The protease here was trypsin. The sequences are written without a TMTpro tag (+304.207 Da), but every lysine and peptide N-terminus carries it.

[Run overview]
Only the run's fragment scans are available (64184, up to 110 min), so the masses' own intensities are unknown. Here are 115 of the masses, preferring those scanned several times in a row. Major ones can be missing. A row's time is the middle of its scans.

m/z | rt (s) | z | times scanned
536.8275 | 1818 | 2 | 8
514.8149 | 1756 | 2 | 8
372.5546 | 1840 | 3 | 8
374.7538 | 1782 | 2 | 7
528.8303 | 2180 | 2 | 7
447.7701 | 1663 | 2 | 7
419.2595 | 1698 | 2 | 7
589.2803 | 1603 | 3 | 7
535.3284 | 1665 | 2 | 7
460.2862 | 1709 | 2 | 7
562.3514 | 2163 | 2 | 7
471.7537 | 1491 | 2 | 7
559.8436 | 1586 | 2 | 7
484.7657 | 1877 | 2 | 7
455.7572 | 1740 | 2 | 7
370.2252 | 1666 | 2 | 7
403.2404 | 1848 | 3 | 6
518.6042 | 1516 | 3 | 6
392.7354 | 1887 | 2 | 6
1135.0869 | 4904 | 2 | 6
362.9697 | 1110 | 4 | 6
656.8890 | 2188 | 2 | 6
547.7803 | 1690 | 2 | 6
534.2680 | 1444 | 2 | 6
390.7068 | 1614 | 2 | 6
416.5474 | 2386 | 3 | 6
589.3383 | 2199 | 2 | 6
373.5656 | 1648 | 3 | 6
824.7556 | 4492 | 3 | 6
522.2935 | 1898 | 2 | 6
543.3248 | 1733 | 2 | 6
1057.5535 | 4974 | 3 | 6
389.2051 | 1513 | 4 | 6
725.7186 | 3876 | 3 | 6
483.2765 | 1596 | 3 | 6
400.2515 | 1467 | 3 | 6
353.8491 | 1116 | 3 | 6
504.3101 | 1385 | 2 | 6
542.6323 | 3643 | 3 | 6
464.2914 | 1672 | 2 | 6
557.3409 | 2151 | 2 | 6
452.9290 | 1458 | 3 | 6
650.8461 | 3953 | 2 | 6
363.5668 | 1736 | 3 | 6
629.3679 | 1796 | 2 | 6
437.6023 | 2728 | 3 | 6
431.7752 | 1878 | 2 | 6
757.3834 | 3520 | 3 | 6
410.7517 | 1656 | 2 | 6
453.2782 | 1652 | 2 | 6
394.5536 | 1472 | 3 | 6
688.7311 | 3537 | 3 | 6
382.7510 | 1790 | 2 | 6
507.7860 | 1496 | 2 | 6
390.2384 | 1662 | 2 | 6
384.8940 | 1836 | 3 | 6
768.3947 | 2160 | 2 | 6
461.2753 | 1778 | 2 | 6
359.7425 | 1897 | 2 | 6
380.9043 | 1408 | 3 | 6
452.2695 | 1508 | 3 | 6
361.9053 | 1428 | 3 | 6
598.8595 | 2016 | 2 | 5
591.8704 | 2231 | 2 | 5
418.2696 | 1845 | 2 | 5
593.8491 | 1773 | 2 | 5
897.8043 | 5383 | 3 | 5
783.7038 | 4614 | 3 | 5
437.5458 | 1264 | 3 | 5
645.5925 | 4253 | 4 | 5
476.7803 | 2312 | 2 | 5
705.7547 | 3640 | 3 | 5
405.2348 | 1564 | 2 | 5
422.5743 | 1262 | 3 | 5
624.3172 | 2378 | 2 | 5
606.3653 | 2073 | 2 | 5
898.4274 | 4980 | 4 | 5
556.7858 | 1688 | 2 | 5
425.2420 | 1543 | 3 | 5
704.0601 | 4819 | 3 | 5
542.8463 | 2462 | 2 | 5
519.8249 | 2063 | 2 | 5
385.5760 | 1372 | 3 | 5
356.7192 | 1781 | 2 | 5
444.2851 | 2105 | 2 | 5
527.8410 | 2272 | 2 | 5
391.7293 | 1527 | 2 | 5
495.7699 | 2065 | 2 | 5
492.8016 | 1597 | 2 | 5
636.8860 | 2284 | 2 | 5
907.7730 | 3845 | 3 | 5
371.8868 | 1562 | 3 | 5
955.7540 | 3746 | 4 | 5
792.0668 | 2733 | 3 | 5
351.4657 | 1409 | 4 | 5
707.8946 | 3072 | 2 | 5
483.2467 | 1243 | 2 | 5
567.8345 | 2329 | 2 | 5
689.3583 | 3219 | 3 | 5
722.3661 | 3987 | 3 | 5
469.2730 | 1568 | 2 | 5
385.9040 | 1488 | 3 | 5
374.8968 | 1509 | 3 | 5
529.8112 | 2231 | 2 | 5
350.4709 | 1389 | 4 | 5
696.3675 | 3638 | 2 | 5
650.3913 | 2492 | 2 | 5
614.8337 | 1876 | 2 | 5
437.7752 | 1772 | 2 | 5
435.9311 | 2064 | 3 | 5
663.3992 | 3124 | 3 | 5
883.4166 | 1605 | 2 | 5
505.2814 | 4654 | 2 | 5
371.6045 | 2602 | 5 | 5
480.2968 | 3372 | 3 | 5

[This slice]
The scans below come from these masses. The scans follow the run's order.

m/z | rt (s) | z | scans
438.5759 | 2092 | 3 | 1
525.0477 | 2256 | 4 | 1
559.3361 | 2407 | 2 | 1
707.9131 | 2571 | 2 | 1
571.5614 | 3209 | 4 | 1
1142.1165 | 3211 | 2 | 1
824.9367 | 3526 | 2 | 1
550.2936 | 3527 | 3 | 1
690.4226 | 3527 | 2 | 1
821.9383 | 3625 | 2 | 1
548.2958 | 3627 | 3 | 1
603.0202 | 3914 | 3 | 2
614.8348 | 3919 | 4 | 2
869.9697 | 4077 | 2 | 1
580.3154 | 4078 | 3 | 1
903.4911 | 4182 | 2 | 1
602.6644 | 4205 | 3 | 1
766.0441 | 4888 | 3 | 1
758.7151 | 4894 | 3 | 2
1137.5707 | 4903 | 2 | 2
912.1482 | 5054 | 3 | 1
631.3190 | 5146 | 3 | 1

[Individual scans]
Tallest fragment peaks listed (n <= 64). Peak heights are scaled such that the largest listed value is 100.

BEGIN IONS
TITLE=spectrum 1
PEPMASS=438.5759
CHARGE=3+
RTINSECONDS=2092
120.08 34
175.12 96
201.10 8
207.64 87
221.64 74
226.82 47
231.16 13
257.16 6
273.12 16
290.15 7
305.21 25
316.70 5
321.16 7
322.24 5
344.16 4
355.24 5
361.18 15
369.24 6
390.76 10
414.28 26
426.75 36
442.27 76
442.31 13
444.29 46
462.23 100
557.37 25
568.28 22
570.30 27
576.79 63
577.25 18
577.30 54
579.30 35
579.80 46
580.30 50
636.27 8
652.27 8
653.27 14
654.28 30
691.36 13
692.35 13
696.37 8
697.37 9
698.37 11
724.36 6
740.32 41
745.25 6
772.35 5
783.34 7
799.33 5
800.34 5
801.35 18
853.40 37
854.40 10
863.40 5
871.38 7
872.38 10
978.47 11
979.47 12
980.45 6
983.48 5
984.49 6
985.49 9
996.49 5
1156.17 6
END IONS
Fragment assignments: y1 = 175.12 | y2 = 290.15 | y3 = 361.18 | y4 = 462.23 | y6 = 740.32 | y7 = 853.40 | b1 2+ = 231.16 | b3 2+ = 369.24 | b4 2+ = 426.75 | b7 2+ = 570.30 | y2-NH3 = 273.12 | y3-NH3 = 344.16 | b2-NH3 = 557.37 | whole tag = 305.21
Candidate sequences: {"RLYDTADR": "99%"}

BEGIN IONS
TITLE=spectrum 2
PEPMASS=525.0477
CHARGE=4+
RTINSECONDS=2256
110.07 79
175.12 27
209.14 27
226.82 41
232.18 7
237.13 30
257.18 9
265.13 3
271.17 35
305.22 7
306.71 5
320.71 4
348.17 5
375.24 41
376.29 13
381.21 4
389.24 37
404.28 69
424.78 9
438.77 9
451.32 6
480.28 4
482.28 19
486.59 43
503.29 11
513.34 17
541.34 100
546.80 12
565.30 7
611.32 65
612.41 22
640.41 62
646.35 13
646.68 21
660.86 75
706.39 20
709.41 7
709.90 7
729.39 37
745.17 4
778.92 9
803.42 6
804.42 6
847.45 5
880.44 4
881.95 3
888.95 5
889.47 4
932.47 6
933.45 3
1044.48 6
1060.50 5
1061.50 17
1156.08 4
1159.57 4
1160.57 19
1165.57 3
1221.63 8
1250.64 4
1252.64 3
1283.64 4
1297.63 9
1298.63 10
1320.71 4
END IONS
Fragment assignments: y1 = 175.12 | y6 2+ = 482.28 | y7 2+ = 546.80 | y8 = 1221.63 | y8 2+ = 611.32 | y9 = 1320.71 | y9 2+ = 660.86 | y10 2+ = 729.39 | y10 3+ = 486.59 | y11 2+ = 778.92 | y12 2+ = 847.45 | y12 3+ = 565.30 | b1 = 404.28 | b2 = 541.34 | b2 2+ = 271.17 | b3 = 640.41 | b3 2+ = 320.71 | b4 2+ = 389.24 | b5 2+ = 438.77 | b6 2+ = 503.29 | a1 = 376.29 | a2 = 513.34 | a3 = 612.41 | int(HV-CO) = 209.14 | int(HV) = 237.13 | immonium H = 110.07 | whole tag = 305.22
Candidate sequences: {"VHVHVEEGSPKDR": "99%"}

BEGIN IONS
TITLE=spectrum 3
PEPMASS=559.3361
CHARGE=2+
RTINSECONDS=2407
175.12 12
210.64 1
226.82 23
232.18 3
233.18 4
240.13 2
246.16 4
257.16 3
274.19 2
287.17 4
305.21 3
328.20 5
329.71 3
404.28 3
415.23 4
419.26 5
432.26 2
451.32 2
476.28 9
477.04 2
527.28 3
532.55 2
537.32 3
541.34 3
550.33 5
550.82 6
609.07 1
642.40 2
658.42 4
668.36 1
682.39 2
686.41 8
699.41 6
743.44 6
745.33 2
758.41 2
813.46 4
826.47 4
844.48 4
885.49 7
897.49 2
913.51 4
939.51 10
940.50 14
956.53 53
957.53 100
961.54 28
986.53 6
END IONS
Fragment assignments: y1 = 175.12 | y2 = 274.19 | y4 = 432.26 | y6 = 642.40 | y7 = 699.41 | b1 = 419.26 | b2 = 476.28 | b4 = 686.41 | b5 = 743.44 | b6 = 844.48 | y2-NH3 = 257.16 | y4-NH3 = 415.23 | y7-NH3 = 682.39 | b6-H2O = 826.47 | a4 = 658.42 | prec-H2O 2+ = 550.33 | prec-NH3 2+ = 550.82 | whole tag = 305.21
Candidate sequences: {"NGPIGTVR": "99%"}

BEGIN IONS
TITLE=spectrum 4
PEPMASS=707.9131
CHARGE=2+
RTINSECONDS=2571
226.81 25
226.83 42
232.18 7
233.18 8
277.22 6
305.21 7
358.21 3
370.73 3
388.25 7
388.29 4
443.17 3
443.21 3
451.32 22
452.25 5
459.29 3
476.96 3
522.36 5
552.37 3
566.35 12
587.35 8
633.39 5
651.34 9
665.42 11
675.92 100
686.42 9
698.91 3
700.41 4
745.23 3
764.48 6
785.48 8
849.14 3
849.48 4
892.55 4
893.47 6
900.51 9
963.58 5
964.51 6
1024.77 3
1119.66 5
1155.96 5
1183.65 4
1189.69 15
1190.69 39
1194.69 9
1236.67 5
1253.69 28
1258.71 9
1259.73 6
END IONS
Fragment assignments: y1 = 451.32 | y2 = 566.35 | y3 = 665.42 | y4 = 764.48 | y5 = 892.55 | y6 = 963.58 | b1 = 452.25 | b3 = 651.34 | b5 = 849.48 | b6 = 964.51 | b2-CH4SO = 459.29 | b3-CH4SO = 587.35 | b4-CH4SO = 686.42 | b5-CH4SO = 785.48 | b6-CH4SO = 900.51 | prec-CH4SO 2+ = 675.92 | prec-H2O 2+ = 698.91 | whole tag = 305.21
Candidate sequences: {"M[Oxidation]AQVVDK": "99%"}

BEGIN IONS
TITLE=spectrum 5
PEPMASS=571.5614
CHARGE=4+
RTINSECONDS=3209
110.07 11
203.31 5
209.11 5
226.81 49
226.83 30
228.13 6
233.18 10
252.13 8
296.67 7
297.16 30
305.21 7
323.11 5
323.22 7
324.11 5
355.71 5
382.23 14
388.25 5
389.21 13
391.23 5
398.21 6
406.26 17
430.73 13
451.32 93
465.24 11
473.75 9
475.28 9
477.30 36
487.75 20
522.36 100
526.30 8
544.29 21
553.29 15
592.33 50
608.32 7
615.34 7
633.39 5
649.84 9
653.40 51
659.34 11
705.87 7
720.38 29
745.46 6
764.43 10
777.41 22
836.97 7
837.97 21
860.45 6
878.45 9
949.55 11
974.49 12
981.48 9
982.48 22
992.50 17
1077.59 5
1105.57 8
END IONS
Fragment assignments: y1 = 451.32 | y2 = 522.36 | y3 = 653.40 | y4 2+ = 391.23 | y6 = 949.55 | y6 2+ = 475.28 | b1 = 406.26 | b2 = 477.30 | b3 = 592.33 | b4 = 720.38 | b5 = 777.41 | b6 = 878.45 | b7 = 992.50 | b8 = 1105.57 | y4-NH3 = 764.43 | b6-H2O = 860.45 | b7-H2O = 974.49 | a8 = 1077.59 | int(NI) = 228.13 | int(PAQ) = 297.16 | int(QTPA) = 398.21 | whole tag = 305.21
Candidate sequences: {"TADQGTNIQTPAQMAK": "99%"}

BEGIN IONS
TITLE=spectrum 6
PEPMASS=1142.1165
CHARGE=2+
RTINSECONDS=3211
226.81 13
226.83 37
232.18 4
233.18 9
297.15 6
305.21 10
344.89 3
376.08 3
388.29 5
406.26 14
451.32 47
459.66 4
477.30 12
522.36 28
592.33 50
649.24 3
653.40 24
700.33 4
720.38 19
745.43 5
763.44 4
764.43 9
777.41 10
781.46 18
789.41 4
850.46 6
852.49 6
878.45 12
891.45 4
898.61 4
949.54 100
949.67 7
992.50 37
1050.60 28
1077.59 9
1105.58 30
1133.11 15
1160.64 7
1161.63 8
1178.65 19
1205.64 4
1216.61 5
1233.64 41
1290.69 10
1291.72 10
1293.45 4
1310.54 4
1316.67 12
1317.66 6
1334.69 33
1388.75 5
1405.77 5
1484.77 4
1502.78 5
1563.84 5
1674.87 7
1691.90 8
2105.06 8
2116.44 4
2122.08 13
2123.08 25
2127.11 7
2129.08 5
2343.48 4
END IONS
Same neutral mass as scan 5, at another charge and at about the same time. The peaks in common include that scan's b5, b6, b7, b8, y1, y2, y3 and y6.
Fragment assignments: y1 = 451.32 | y2 = 522.36 | y3 = 653.40 | y4 = 781.46 | y5 = 852.49 | y6 = 949.54 | y7 = 1050.60 | y8 = 1178.65 | y10 = 1405.77 | y12 = 1563.84 | y13 = 1691.90 | b1 = 406.26 | b2 = 477.30 | b3 = 592.33 | b4 = 720.38 | b5 = 777.41 | b6 = 878.45 | b7 = 992.50 | b8 = 1105.58 | b9 = 1233.64 | b10 = 1334.69 | b12 = 1502.78 | y4-H2O = 763.44 | y4-NH3 = 764.43 | y8-H2O = 1160.64 | y8-NH3 = 1161.63 | y10-NH3 = 1388.75 | y13-NH3 = 1674.87 | b9-NH3 = 1216.61 | b10-H2O = 1316.67 | b10-NH3 = 1317.66 | b12-H2O = 1484.77 | a6 = 850.46 | a8 = 1077.59 | a9 = 1205.64 | prec-H2O 2+ = 1133.11 | int(PAQ) = 297.15 | whole tag = 305.21
Candidate sequences: {"TADQGTNIQTPAQMAK": "99%"}

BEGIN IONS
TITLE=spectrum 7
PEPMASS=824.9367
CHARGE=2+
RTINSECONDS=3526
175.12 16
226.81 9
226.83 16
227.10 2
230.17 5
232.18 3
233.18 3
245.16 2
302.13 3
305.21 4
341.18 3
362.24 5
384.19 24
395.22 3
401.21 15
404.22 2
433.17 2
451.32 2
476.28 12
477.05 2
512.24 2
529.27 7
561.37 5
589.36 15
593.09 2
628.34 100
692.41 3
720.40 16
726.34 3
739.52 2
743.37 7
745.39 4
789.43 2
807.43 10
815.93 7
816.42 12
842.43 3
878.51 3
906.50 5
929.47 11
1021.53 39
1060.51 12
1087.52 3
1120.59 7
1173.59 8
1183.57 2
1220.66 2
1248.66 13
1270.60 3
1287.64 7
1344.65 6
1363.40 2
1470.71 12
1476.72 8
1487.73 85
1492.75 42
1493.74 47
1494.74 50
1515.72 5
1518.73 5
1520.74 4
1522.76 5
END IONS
Fragment assignments: y1 = 175.12 | y3 = 401.21 | y4 = 529.27 | y5 = 628.34 | y6 = 743.37 | y7 = 842.43 | y8 = 929.47 | y9 = 1060.51 | y10 = 1173.59 | y11 = 1287.64 | b1 = 362.24 | b2 = 476.28 | b3 = 589.36 | b4 = 720.40 | b5 = 807.43 | b6 = 906.50 | b7 = 1021.53 | b8 = 1120.59 | b9 = 1248.66 | y3-NH3 = 384.19 | y4-NH3 = 512.24 | y6-NH3 = 726.34 | y11-NH3 = 1270.60 | b5-H2O = 789.43 | a3 = 561.37 | a4 = 692.41 | a6 = 878.51 | a9 = 1220.66 | prec-H2O 2+ = 815.93 | prec-NH3 2+ = 816.42 | int(PE) = 227.10 | int(SVD) = 302.13 | int(MSVD) = 433.17 | whole tag = 305.21
Candidate sequences: {"GNLMSVDVQPER": "99%"}

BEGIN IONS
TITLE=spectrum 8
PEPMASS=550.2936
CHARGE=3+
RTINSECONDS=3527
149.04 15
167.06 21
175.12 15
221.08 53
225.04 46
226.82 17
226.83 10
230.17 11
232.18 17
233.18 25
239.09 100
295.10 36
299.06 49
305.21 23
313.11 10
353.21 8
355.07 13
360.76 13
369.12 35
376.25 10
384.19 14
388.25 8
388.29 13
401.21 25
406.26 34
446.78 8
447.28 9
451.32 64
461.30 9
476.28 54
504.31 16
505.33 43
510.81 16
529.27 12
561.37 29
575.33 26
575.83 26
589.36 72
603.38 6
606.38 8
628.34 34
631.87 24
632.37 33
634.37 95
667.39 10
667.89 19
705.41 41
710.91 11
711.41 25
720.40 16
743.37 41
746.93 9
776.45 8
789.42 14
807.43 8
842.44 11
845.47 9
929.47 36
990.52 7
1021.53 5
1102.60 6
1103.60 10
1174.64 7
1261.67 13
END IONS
The same neutral mass as scan 7, in a different charge state and at about the same time. Recurring here: scan 7's b7, y1, y3, y4, y5, y6, y7 and y8.
Fragment assignments: y1 = 175.12 | y3 = 401.21 | y4 = 529.27 | y5 = 628.34 | y6 = 743.37 | y7 = 842.44 | y8 = 929.47 | b2 = 476.28 | b3 = 589.36 | b4 = 720.40 | b5 = 807.43 | b7 = 1021.53 | y3-NH3 = 384.19 | b5-H2O = 789.42 | a3 = 561.37 | whole tag = 305.21
Candidate sequences: {"GNLMSVDVQPER": "99%"}

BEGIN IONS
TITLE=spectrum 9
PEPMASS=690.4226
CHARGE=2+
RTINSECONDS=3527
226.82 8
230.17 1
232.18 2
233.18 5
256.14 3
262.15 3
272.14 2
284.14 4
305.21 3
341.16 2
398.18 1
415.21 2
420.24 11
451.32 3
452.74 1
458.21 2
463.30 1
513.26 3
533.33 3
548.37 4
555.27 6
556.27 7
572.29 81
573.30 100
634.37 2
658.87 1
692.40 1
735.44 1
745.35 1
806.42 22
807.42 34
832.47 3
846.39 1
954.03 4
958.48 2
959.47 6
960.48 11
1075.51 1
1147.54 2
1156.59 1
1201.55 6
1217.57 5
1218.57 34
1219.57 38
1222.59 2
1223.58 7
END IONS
Fragment assignments: y1 = 451.32 | y2 = 548.37 | b1 = 420.24 | b2 = 533.33 | b5 = 832.47 | whole tag = 305.21
Candidate sequences: {"DLADIPK": "45%", "DIADIPK": "45%"}
Mass alone cannot separate the I and L versions.
Likely interfering peptide: DLTGDPWGGR, 2+, precursor 689.36. Ions: y5 = 572.29 | b3 = 634.37 | b5 = 806.42 | y9 = 958.48

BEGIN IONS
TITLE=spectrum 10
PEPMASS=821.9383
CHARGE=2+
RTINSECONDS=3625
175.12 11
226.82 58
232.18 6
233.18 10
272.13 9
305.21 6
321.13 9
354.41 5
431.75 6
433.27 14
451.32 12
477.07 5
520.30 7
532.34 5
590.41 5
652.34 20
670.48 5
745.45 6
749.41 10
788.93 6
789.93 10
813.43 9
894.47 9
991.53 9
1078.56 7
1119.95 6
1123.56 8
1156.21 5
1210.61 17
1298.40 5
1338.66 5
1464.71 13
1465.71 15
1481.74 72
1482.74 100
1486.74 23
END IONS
Fragment assignments: y1 = 175.12 | y5 = 652.34 | y7 = 894.47 | y10 = 1123.56 | y11 = 1210.61 | b1 = 433.27 | b2 = 520.30 | b5 = 749.41 | b7 = 991.53 | b8 = 1078.56 | y2-NH3 = 272.13 | prec-NH3 2+ = 813.43 | whole tag = 305.21
Candidate sequences: {"QSSAALESYLNR": "99%"}

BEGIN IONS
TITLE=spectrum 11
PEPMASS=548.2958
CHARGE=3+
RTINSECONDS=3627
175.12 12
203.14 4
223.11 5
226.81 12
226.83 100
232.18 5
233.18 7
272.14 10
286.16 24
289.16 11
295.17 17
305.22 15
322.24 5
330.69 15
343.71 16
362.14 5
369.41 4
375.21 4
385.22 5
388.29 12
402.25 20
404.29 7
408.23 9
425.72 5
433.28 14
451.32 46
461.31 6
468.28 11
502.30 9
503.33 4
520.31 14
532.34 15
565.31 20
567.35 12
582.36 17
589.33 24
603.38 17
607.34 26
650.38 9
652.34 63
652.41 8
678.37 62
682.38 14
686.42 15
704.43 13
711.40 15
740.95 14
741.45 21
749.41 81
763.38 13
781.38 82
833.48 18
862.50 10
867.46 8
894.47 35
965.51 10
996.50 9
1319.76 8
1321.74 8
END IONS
Same neutral mass as scan 10, in a different charge state and at about the same time. Shared peaks include that scan's b1, b2, b5, y1, y5 and y7.
Fragment assignments: y1 = 175.12 | y2 = 289.16 | y3 = 402.25 | y4 = 565.31 | y5 = 652.34 | y6 = 781.38 | y7 = 894.47 | y8 = 965.51 | b1 = 433.28 | b2 = 520.31 | b3 = 607.34 | b4 = 678.37 | b5 = 749.41 | b6 = 862.50 | y2-NH3 = 272.14 | y3-NH3 = 385.22 | y6-H2O = 763.38 | b2-H2O = 502.30 | b3-H2O = 589.33 | a4 = 650.38 | whole tag = 305.22
Candidate sequences: {"QSSAALESYLNR": "99%"}

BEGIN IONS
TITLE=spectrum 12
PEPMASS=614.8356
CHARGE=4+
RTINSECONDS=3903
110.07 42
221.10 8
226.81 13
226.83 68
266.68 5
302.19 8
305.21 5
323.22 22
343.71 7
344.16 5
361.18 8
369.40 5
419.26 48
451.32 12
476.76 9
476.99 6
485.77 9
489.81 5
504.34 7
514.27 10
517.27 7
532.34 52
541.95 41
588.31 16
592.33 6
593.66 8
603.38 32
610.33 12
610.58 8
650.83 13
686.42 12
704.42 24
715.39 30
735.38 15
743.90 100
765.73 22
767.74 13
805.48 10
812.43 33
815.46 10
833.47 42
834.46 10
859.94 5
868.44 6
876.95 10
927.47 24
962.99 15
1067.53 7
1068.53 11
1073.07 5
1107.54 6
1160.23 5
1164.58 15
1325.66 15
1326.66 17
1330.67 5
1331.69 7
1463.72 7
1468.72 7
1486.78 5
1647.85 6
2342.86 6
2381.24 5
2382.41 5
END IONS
Fragment assignments: none
Candidate sequences: no confident match

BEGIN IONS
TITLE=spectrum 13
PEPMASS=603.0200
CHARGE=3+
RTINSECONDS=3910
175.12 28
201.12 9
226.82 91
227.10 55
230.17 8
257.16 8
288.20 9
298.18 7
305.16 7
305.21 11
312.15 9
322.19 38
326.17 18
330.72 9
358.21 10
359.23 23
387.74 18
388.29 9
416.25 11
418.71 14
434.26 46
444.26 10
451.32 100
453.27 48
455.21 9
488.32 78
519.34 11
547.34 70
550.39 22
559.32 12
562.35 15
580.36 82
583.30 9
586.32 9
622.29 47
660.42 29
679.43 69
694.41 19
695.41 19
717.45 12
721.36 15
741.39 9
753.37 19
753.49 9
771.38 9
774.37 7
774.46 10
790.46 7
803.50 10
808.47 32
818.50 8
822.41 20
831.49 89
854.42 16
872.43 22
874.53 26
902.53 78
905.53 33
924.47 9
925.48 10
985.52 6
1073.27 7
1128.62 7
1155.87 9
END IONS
Fragment assignments: y1 = 451.32 | y2 = 580.36 | y3 = 679.43 | y4 = 808.47 | y5 = 905.53 | y5 2+ = 453.27 | b1 = 434.26 | b2 = 547.34 | b3 = 660.42 | b4 = 717.45 | b5 = 774.46 | b6 = 831.49 | b7 = 902.53 | b9 = 1128.62 | y2-H2O = 562.35 | y4-H2O = 790.46 | y5-H2O 2+ = 444.26 | a2 = 519.34 | a7 = 874.53 | int(PE) = 227.10 | int(PEV) = 326.17 | int(PEVE) = 455.21 | whole tag = 305.21
Candidate sequences: {"ELLGGGAPEVEK": "99%"}
Likely interfering peptide: YDSTTLTVGAGDFR, 3+, precursor 602.98. Ions: y1 = 175.12 | y2 = 322.19 | b2 = 583.30 | y6 = 622.29 | y7 = 721.36 | b4 = 771.38 | y8 = 822.41 | b5 = 872.43 | b6 = 985.52

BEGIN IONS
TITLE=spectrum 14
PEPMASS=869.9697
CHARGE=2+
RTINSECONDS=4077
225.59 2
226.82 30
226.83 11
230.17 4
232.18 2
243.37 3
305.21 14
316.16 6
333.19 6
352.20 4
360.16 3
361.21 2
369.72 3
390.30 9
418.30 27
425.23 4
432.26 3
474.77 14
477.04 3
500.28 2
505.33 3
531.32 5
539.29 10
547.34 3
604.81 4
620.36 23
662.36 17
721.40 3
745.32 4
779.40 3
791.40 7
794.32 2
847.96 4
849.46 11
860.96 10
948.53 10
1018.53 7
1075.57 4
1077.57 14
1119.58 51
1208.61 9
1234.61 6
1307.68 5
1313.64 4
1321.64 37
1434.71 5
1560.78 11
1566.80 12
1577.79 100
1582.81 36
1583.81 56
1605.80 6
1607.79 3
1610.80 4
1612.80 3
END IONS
Fragment assignments: y3 = 333.19 | y4 = 432.26 | y5 = 531.32 | y6 = 662.36 | y7 = 791.40 | y9 = 1018.53 | y10 = 1119.58 | y11 = 1234.61 | y12 = 1321.64 | b1 = 418.30 | b2 = 505.33 | b3 = 620.36 | b4 = 721.40 | b5 = 849.46 | b6 = 948.53 | b7 = 1077.57 | b8 = 1208.61 | b9 = 1307.68 | y3-NH3 = 316.16 | a1 = 390.30 | prec-H2O 2+ = 860.96 | int(VEM) = 360.16 | whole tag = 305.21
Candidate sequences: {"LSDTQVEMVVSAR": "99%"}

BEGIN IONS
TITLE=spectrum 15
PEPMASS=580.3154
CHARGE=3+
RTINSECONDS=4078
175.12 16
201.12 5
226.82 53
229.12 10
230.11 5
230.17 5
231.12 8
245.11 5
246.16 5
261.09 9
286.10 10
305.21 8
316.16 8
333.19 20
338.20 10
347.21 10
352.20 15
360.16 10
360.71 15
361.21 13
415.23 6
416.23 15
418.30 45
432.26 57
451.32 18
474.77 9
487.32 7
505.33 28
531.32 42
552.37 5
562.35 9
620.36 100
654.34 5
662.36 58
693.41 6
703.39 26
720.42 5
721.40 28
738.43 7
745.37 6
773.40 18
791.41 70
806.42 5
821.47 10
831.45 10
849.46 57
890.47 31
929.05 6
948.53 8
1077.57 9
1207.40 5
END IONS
The same neutral mass as scan 14, in a different charge state and at about the same time. Recurring here: scan 14's b5, b6, b7, y3, y4, y5, y6 and y7.
Fragment assignments: y1 = 175.12 | y2 = 246.16 | y3 = 333.19 | y4 = 432.26 | y5 = 531.32 | y6 = 662.36 | y7 = 791.41 | y8 = 890.47 | b1 = 418.30 | b2 = 505.33 | b3 = 620.36 | b4 = 721.40 | b5 = 849.46 | b6 = 948.53 | b7 = 1077.57 | y3-NH3 = 316.16 | y4-NH3 = 415.23 | y7-H2O = 773.40 | b2-H2O = 487.32 | b4-H2O = 703.39 | b5-H2O = 831.45 | a4 = 693.41 | a5 = 821.47 | int(VE-CO) = 201.12 | int(VE) = 229.12 | int(TQ) = 230.11 | int(MV) = 231.12 | int(EM) = 261.09 | int(VEM) = 360.16 | whole tag = 305.21
Candidate sequences: {"LSDTQVEMVVSAR": "99%"}

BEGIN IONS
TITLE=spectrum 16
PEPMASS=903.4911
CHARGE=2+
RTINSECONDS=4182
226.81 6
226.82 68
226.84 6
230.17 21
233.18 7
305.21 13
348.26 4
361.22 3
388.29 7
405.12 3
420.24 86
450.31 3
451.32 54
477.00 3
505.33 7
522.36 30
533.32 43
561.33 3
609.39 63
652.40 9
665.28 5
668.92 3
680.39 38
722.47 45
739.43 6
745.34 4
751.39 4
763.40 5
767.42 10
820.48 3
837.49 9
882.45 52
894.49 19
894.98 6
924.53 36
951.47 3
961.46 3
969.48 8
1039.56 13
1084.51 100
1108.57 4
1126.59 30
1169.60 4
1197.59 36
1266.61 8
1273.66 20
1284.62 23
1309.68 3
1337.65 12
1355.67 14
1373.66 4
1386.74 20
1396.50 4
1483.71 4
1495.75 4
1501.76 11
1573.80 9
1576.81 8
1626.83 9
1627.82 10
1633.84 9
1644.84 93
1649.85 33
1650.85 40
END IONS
Fragment assignments: y1 = 451.32 | y2 = 522.36 | y3 = 609.39 | y4 = 722.47 | y5 = 837.49 | y6 = 924.53 | y7 = 1039.56 | y8 = 1126.59 | y9 = 1273.66 | y10 = 1386.74 | b1 = 420.24 | b2 = 533.32 | b3 = 680.39 | b4 = 767.42 | b5 = 882.45 | b6 = 969.48 | b7 = 1084.51 | b8 = 1197.59 | b9 = 1284.62 | b10 = 1355.67 | y5-NH3 = 820.48 | y8-H2O = 1108.57 | b6-H2O = 951.47 | b9-H2O = 1266.61 | b10-H2O = 1337.65 | a2 = 505.33 | a3 = 652.40 | a4 = 739.43 | a8 = 1169.60 | prec-H2O 2+ = 894.49 | prec-NH3 2+ = 894.98 | int(SDSD) = 405.12 | whole tag = 305.21
Candidate sequences: {"DIFSDSDISAK": "99%"}

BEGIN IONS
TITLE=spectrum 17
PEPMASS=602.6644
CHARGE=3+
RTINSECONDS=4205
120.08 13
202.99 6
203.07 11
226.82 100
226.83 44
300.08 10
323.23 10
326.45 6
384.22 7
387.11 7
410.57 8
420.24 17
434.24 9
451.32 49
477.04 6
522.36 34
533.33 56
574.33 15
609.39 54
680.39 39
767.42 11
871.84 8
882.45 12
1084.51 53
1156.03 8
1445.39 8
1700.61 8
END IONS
The same neutral mass as scan 16, at another charge and at about the same time. The peaks in common include that scan's b2, b3, b4, b5, b7, y1, y2 and y3.
Fragment assignments: y1 = 451.32 | y2 = 522.36 | y3 = 609.39 | b1 = 420.24 | b2 = 533.33 | b3 = 680.39 | b4 = 767.42 | b5 = 882.45 | b7 = 1084.51 | int(SD) = 203.07 | immonium F = 120.08
Candidate sequences: {"DIFSDSDISAK": "99%"}

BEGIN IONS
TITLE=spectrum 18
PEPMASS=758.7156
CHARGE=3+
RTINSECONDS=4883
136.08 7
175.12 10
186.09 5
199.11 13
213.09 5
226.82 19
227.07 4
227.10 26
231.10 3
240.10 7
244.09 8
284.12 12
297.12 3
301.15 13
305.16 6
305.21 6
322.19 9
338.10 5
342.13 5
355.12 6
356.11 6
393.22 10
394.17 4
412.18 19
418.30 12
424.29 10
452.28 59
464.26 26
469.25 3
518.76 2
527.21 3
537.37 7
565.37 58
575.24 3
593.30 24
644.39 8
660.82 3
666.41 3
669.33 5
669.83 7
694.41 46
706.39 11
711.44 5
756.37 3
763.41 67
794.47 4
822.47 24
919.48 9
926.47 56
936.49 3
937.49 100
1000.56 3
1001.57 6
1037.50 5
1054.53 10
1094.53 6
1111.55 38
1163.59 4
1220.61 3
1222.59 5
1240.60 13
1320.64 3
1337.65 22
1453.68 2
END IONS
Fragment assignments: y1 = 175.12 | y2 = 322.19 | y3 = 393.22 | y4 = 464.26 | y5 = 593.30 | y6 = 706.39 | y7 = 763.41 | y8 = 926.47 | y9 = 1054.53 | y10 = 1111.55 | y11 = 1240.60 | y12 = 1337.65 | y12 2+ = 669.33 | b1 = 452.28 | b2 = 565.37 | b3 = 694.41 | b4 = 822.47 | b5 = 937.49 | b7 = 1163.59 | b8 = 1220.61 | y2-NH3 = 305.16 | y9-NH3 = 1037.50 | y9-H2O 2+ = 518.76 | y10-NH3 = 1094.53 | y11-H2O = 1222.59 | y12-NH3 2+ = 660.82 | b5-H2O = 919.48 | a1 = 424.29 | a2 = 537.37 | a3 = 666.41 | a4 = 794.47 | int(GQ) = 186.09 | int(PE-CO) = 199.11 | int(DP) = 213.09 | int(PE) = 227.10 | int(QD) = 244.09 | int(PEG) = 284.12 | int(DPE) = 342.13 | int(PEGQ) = 412.18 | int(PEGQY) = 575.24 | immonium Y = 136.08 | whole tag = 305.21 | y12 2+ isotope = 669.83
Candidate sequences: {"FIEQDPEGQYGLEAAFR": "99%"}

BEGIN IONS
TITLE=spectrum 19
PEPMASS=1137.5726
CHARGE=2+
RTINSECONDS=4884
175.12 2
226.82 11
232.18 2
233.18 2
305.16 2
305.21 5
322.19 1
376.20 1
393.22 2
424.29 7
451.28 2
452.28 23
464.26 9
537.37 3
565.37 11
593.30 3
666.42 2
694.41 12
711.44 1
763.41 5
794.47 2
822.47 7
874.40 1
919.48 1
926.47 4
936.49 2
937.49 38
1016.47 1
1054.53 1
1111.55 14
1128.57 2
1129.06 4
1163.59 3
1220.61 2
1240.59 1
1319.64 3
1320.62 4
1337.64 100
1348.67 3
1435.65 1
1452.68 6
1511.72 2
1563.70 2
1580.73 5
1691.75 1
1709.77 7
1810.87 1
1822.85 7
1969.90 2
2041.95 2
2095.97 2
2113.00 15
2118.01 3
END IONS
The same neutral mass as scan 18, at another charge and at about the same time. Recurring here: scan 18's y4, y5, y7, y8, y9, y10, y11 and y12.
Fragment assignments: y1 = 175.12 | y2 = 322.19 | y3 = 393.22 | y4 = 464.26 | y5 = 593.30 | y7 = 763.41 | y8 = 926.47 | y9 = 1054.53 | y10 = 1111.55 | y11 = 1240.59 | y12 = 1337.64 | y13 = 1452.68 | y14 = 1580.73 | y15 = 1709.77 | y16 = 1822.85 | b1 = 452.28 | b2 = 565.37 | b3 = 694.41 | b4 = 822.47 | b5 = 937.49 | b7 = 1163.59 | b8 = 1220.61 | b9 = 1348.67 | b10 = 1511.72 | b13 = 1810.87 | y2-NH3 = 305.16 | y3-NH3 = 376.20 | y12-H2O = 1319.64 | y12-NH3 = 1320.62 | y13-NH3 = 1435.65 | y14-NH3 = 1563.70 | y15-H2O = 1691.75 | b5-H2O = 919.48 | a1 = 424.29 | a2 = 537.37 | a3 = 666.42 | a4 = 794.47 | prec-H2O 2+ = 1128.57 | prec-NH3 2+ = 1129.06 | whole tag = 305.21
Candidate sequences: {"FIEQDPEGQYGLEAAFR": "99%"}

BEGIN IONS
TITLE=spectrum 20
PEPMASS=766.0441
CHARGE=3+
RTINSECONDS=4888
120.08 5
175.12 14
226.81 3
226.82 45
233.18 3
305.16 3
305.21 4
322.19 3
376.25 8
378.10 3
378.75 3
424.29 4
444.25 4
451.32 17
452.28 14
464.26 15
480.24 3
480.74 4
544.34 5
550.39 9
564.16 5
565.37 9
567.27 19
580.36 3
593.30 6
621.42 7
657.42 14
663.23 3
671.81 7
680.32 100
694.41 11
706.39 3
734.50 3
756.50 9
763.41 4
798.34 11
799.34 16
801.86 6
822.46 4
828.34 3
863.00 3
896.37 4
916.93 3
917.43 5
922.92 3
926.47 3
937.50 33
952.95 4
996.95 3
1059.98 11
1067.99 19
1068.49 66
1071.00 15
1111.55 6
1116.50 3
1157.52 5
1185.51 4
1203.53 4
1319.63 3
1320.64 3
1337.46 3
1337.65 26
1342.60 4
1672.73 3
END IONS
Against scan 19, the neutral mass is about 21.98 Da heavier. The peaks in common include that scan's b5, y1, y2, y4, y5, y7, y8 and y10.
Fragment assignments: y1 = 175.12 | y2 = 322.19 | y4 = 464.26 | y5 = 593.30 | y6 = 706.39 | y7 = 763.41 | y8 = 926.47 | y10 = 1111.55 | y12 2+ = 680.32 | y14 2+ = 801.86 | y16 2+ = 922.92 | b1 = 452.28 | b2 = 565.37 | b3 = 694.41 | b4 = 822.46 | b5 = 937.50 | y2-NH3 = 305.16 | y12-NH3 = 1342.60 | y12-NH3 2+ = 671.81 | a1 = 424.29 | immonium F = 120.08 | whole tag = 305.21
Candidate sequences: {"FIEQDPEGQYGLEAAFR plus a sodium ion in place of a proton (+21.982 Da), site not determined": "90%"}

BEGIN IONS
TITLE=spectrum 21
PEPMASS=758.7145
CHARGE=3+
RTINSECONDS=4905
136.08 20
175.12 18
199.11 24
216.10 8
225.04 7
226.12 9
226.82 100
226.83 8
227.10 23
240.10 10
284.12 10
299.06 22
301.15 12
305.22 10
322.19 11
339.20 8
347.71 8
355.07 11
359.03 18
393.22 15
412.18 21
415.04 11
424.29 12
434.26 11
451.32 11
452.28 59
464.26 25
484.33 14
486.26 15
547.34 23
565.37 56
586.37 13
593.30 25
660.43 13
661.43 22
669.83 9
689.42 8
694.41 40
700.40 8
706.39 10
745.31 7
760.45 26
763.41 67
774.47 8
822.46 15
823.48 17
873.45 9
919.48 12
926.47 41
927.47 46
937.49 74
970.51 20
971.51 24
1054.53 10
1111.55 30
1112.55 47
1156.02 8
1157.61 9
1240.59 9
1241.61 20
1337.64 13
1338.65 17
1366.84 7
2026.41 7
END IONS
Same precursor as scan 18 and at about the same time. Shared peaks include scan 18's y5, y6, y7, y8, y9, y10, y11 and y12.
Fragment assignments: y1 = 175.12 | y2 = 322.19 | y3 = 393.22 | y4 = 464.26 | y5 = 593.30 | y6 = 706.39 | y7 = 763.41 | y8 = 926.47 | y9 = 1054.53 | y10 = 1111.55 | y11 = 1240.59 | y12 = 1337.64 | b1 = 452.28 | b2 = 565.37 | b3 = 694.41 | b4 = 822.46 | b5 = 937.49 | b5-H2O = 919.48 | a1 = 424.29 | int(PE-CO) = 199.11 | int(PE) = 227.10 | int(PEG) = 284.12 | int(PEGQ) = 412.18 | immonium Y = 136.08 | whole tag = 305.22 | y8 isotope = 927.47 | y12 isotope = 1338.65
Candidate sequences: {"FIEQDPEGQYGLEAAFR": "99%"}

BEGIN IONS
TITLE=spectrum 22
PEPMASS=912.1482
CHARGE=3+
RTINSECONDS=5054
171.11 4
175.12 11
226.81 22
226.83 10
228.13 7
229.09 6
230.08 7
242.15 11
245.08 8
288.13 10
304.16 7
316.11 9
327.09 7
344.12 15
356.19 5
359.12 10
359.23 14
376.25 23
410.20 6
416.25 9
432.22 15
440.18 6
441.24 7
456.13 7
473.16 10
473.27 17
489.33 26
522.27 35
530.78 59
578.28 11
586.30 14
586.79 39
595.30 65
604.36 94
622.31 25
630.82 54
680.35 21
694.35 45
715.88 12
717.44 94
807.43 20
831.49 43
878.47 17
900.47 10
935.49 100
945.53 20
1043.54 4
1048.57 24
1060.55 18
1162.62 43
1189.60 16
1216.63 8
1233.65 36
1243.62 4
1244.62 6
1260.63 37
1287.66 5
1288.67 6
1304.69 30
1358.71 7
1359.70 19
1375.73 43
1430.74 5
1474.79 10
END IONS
Fragment assignments: y1 = 175.12 | y2 = 304.16 | y3 = 432.22 | y5 = 694.35 | y6 = 807.43 | y7 = 878.47 | y8 = 935.49 | y9 = 1048.57 | y10 = 1162.62 | y11 = 1233.65 | y12 = 1304.69 | y13 = 1375.73 | y14 = 1474.79 | b1 = 376.25 | b2 = 489.33 | b3 = 604.36 | b4 = 717.44 | b5 = 831.49 | b6 = 945.53 | b7 = 1060.55 | b8 = 1189.60 | b9 = 1260.63 | b10 = 1359.70 | b11 = 1430.74 | y11-NH3 = 1216.63 | y12-NH3 = 1287.66 | y13-NH3 = 1358.71 | b7-NH3 = 1043.54 | b9-NH3 = 1243.62 | int(AV) = 171.11 | int(IN) = 228.13 | int(NN) = 229.09 | int(ND) = 230.08 | int(AVA) = 242.15 | int(DE) = 245.08 | int(DEA) = 316.11 | int(NND) = 344.12 | int(ANLG) = 356.19 | int(NDE) = 359.12 | int(NNDE) = 473.16 | b9-NH3 isotope = 1244.62 | y12-NH3 isotope = 1288.67
Candidate sequences: {"ALDINNDEAVAAANLGAIYVQER": "99%"}

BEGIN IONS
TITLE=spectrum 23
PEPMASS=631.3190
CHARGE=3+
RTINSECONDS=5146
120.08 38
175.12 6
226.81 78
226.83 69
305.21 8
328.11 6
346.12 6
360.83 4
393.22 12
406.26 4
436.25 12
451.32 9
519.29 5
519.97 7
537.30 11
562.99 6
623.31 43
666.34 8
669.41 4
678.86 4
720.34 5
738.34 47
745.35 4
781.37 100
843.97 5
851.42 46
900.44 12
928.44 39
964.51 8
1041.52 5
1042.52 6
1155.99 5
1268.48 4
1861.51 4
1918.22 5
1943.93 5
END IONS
Fragment assignments: y1 = 175.12 | y3 = 393.22 | y5 = 623.31 | y6 = 738.34 | y7 = 851.42 | y8 = 964.51 | b1 = 436.25 | b2 = 537.30 | b3 = 666.34 | b4 = 781.37 | b5 = 928.44 | b6 = 1041.52 | b2-H2O = 519.29 | a5 = 900.44 | int(TED-H2O) = 328.11 | int(TED) = 346.12 | immonium F = 120.08 | whole tag = 305.21 | b6 isotope = 1042.52
Candidate sequences: {"MTEDFLLDTEFAR": "99%"}

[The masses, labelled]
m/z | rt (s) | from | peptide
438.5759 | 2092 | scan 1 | RLYDTADR
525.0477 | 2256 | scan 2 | VHVHVEEGSPKDR
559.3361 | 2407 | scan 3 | NGPIGTVR
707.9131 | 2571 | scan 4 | M[Oxidation]AQVVDK
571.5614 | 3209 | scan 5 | TADQGTNIQTPAQMAK
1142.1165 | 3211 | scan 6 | TADQGTNIQTPAQMAK
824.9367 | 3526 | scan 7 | GNLMSVDVQPER
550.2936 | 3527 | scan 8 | GNLMSVDVQPER
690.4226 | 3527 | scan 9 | DLADIPK (I or L uncertain)
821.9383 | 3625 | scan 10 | QSSAALESYLNR
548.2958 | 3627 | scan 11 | QSSAALESYLNR
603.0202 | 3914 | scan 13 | ELLGGGAPEVEK
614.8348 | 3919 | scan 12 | unlabelled
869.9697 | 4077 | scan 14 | LSDTQVEMVVSAR
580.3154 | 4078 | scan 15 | LSDTQVEMVVSAR
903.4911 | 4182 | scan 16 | DIFSDSDISAK
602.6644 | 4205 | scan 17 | DIFSDSDISAK
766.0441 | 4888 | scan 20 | FIEQDPEGQYGLEAAFR with a sodium ion in place of a proton (+21.982 Da); the site is not settled
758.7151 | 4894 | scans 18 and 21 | FIEQDPEGQYGLEAAFR
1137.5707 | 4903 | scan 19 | FIEQDPEGQYGLEAAFR
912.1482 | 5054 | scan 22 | ALDINNDEAVAAANLGAIYVQER
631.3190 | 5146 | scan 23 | MTEDFLLDTEFAR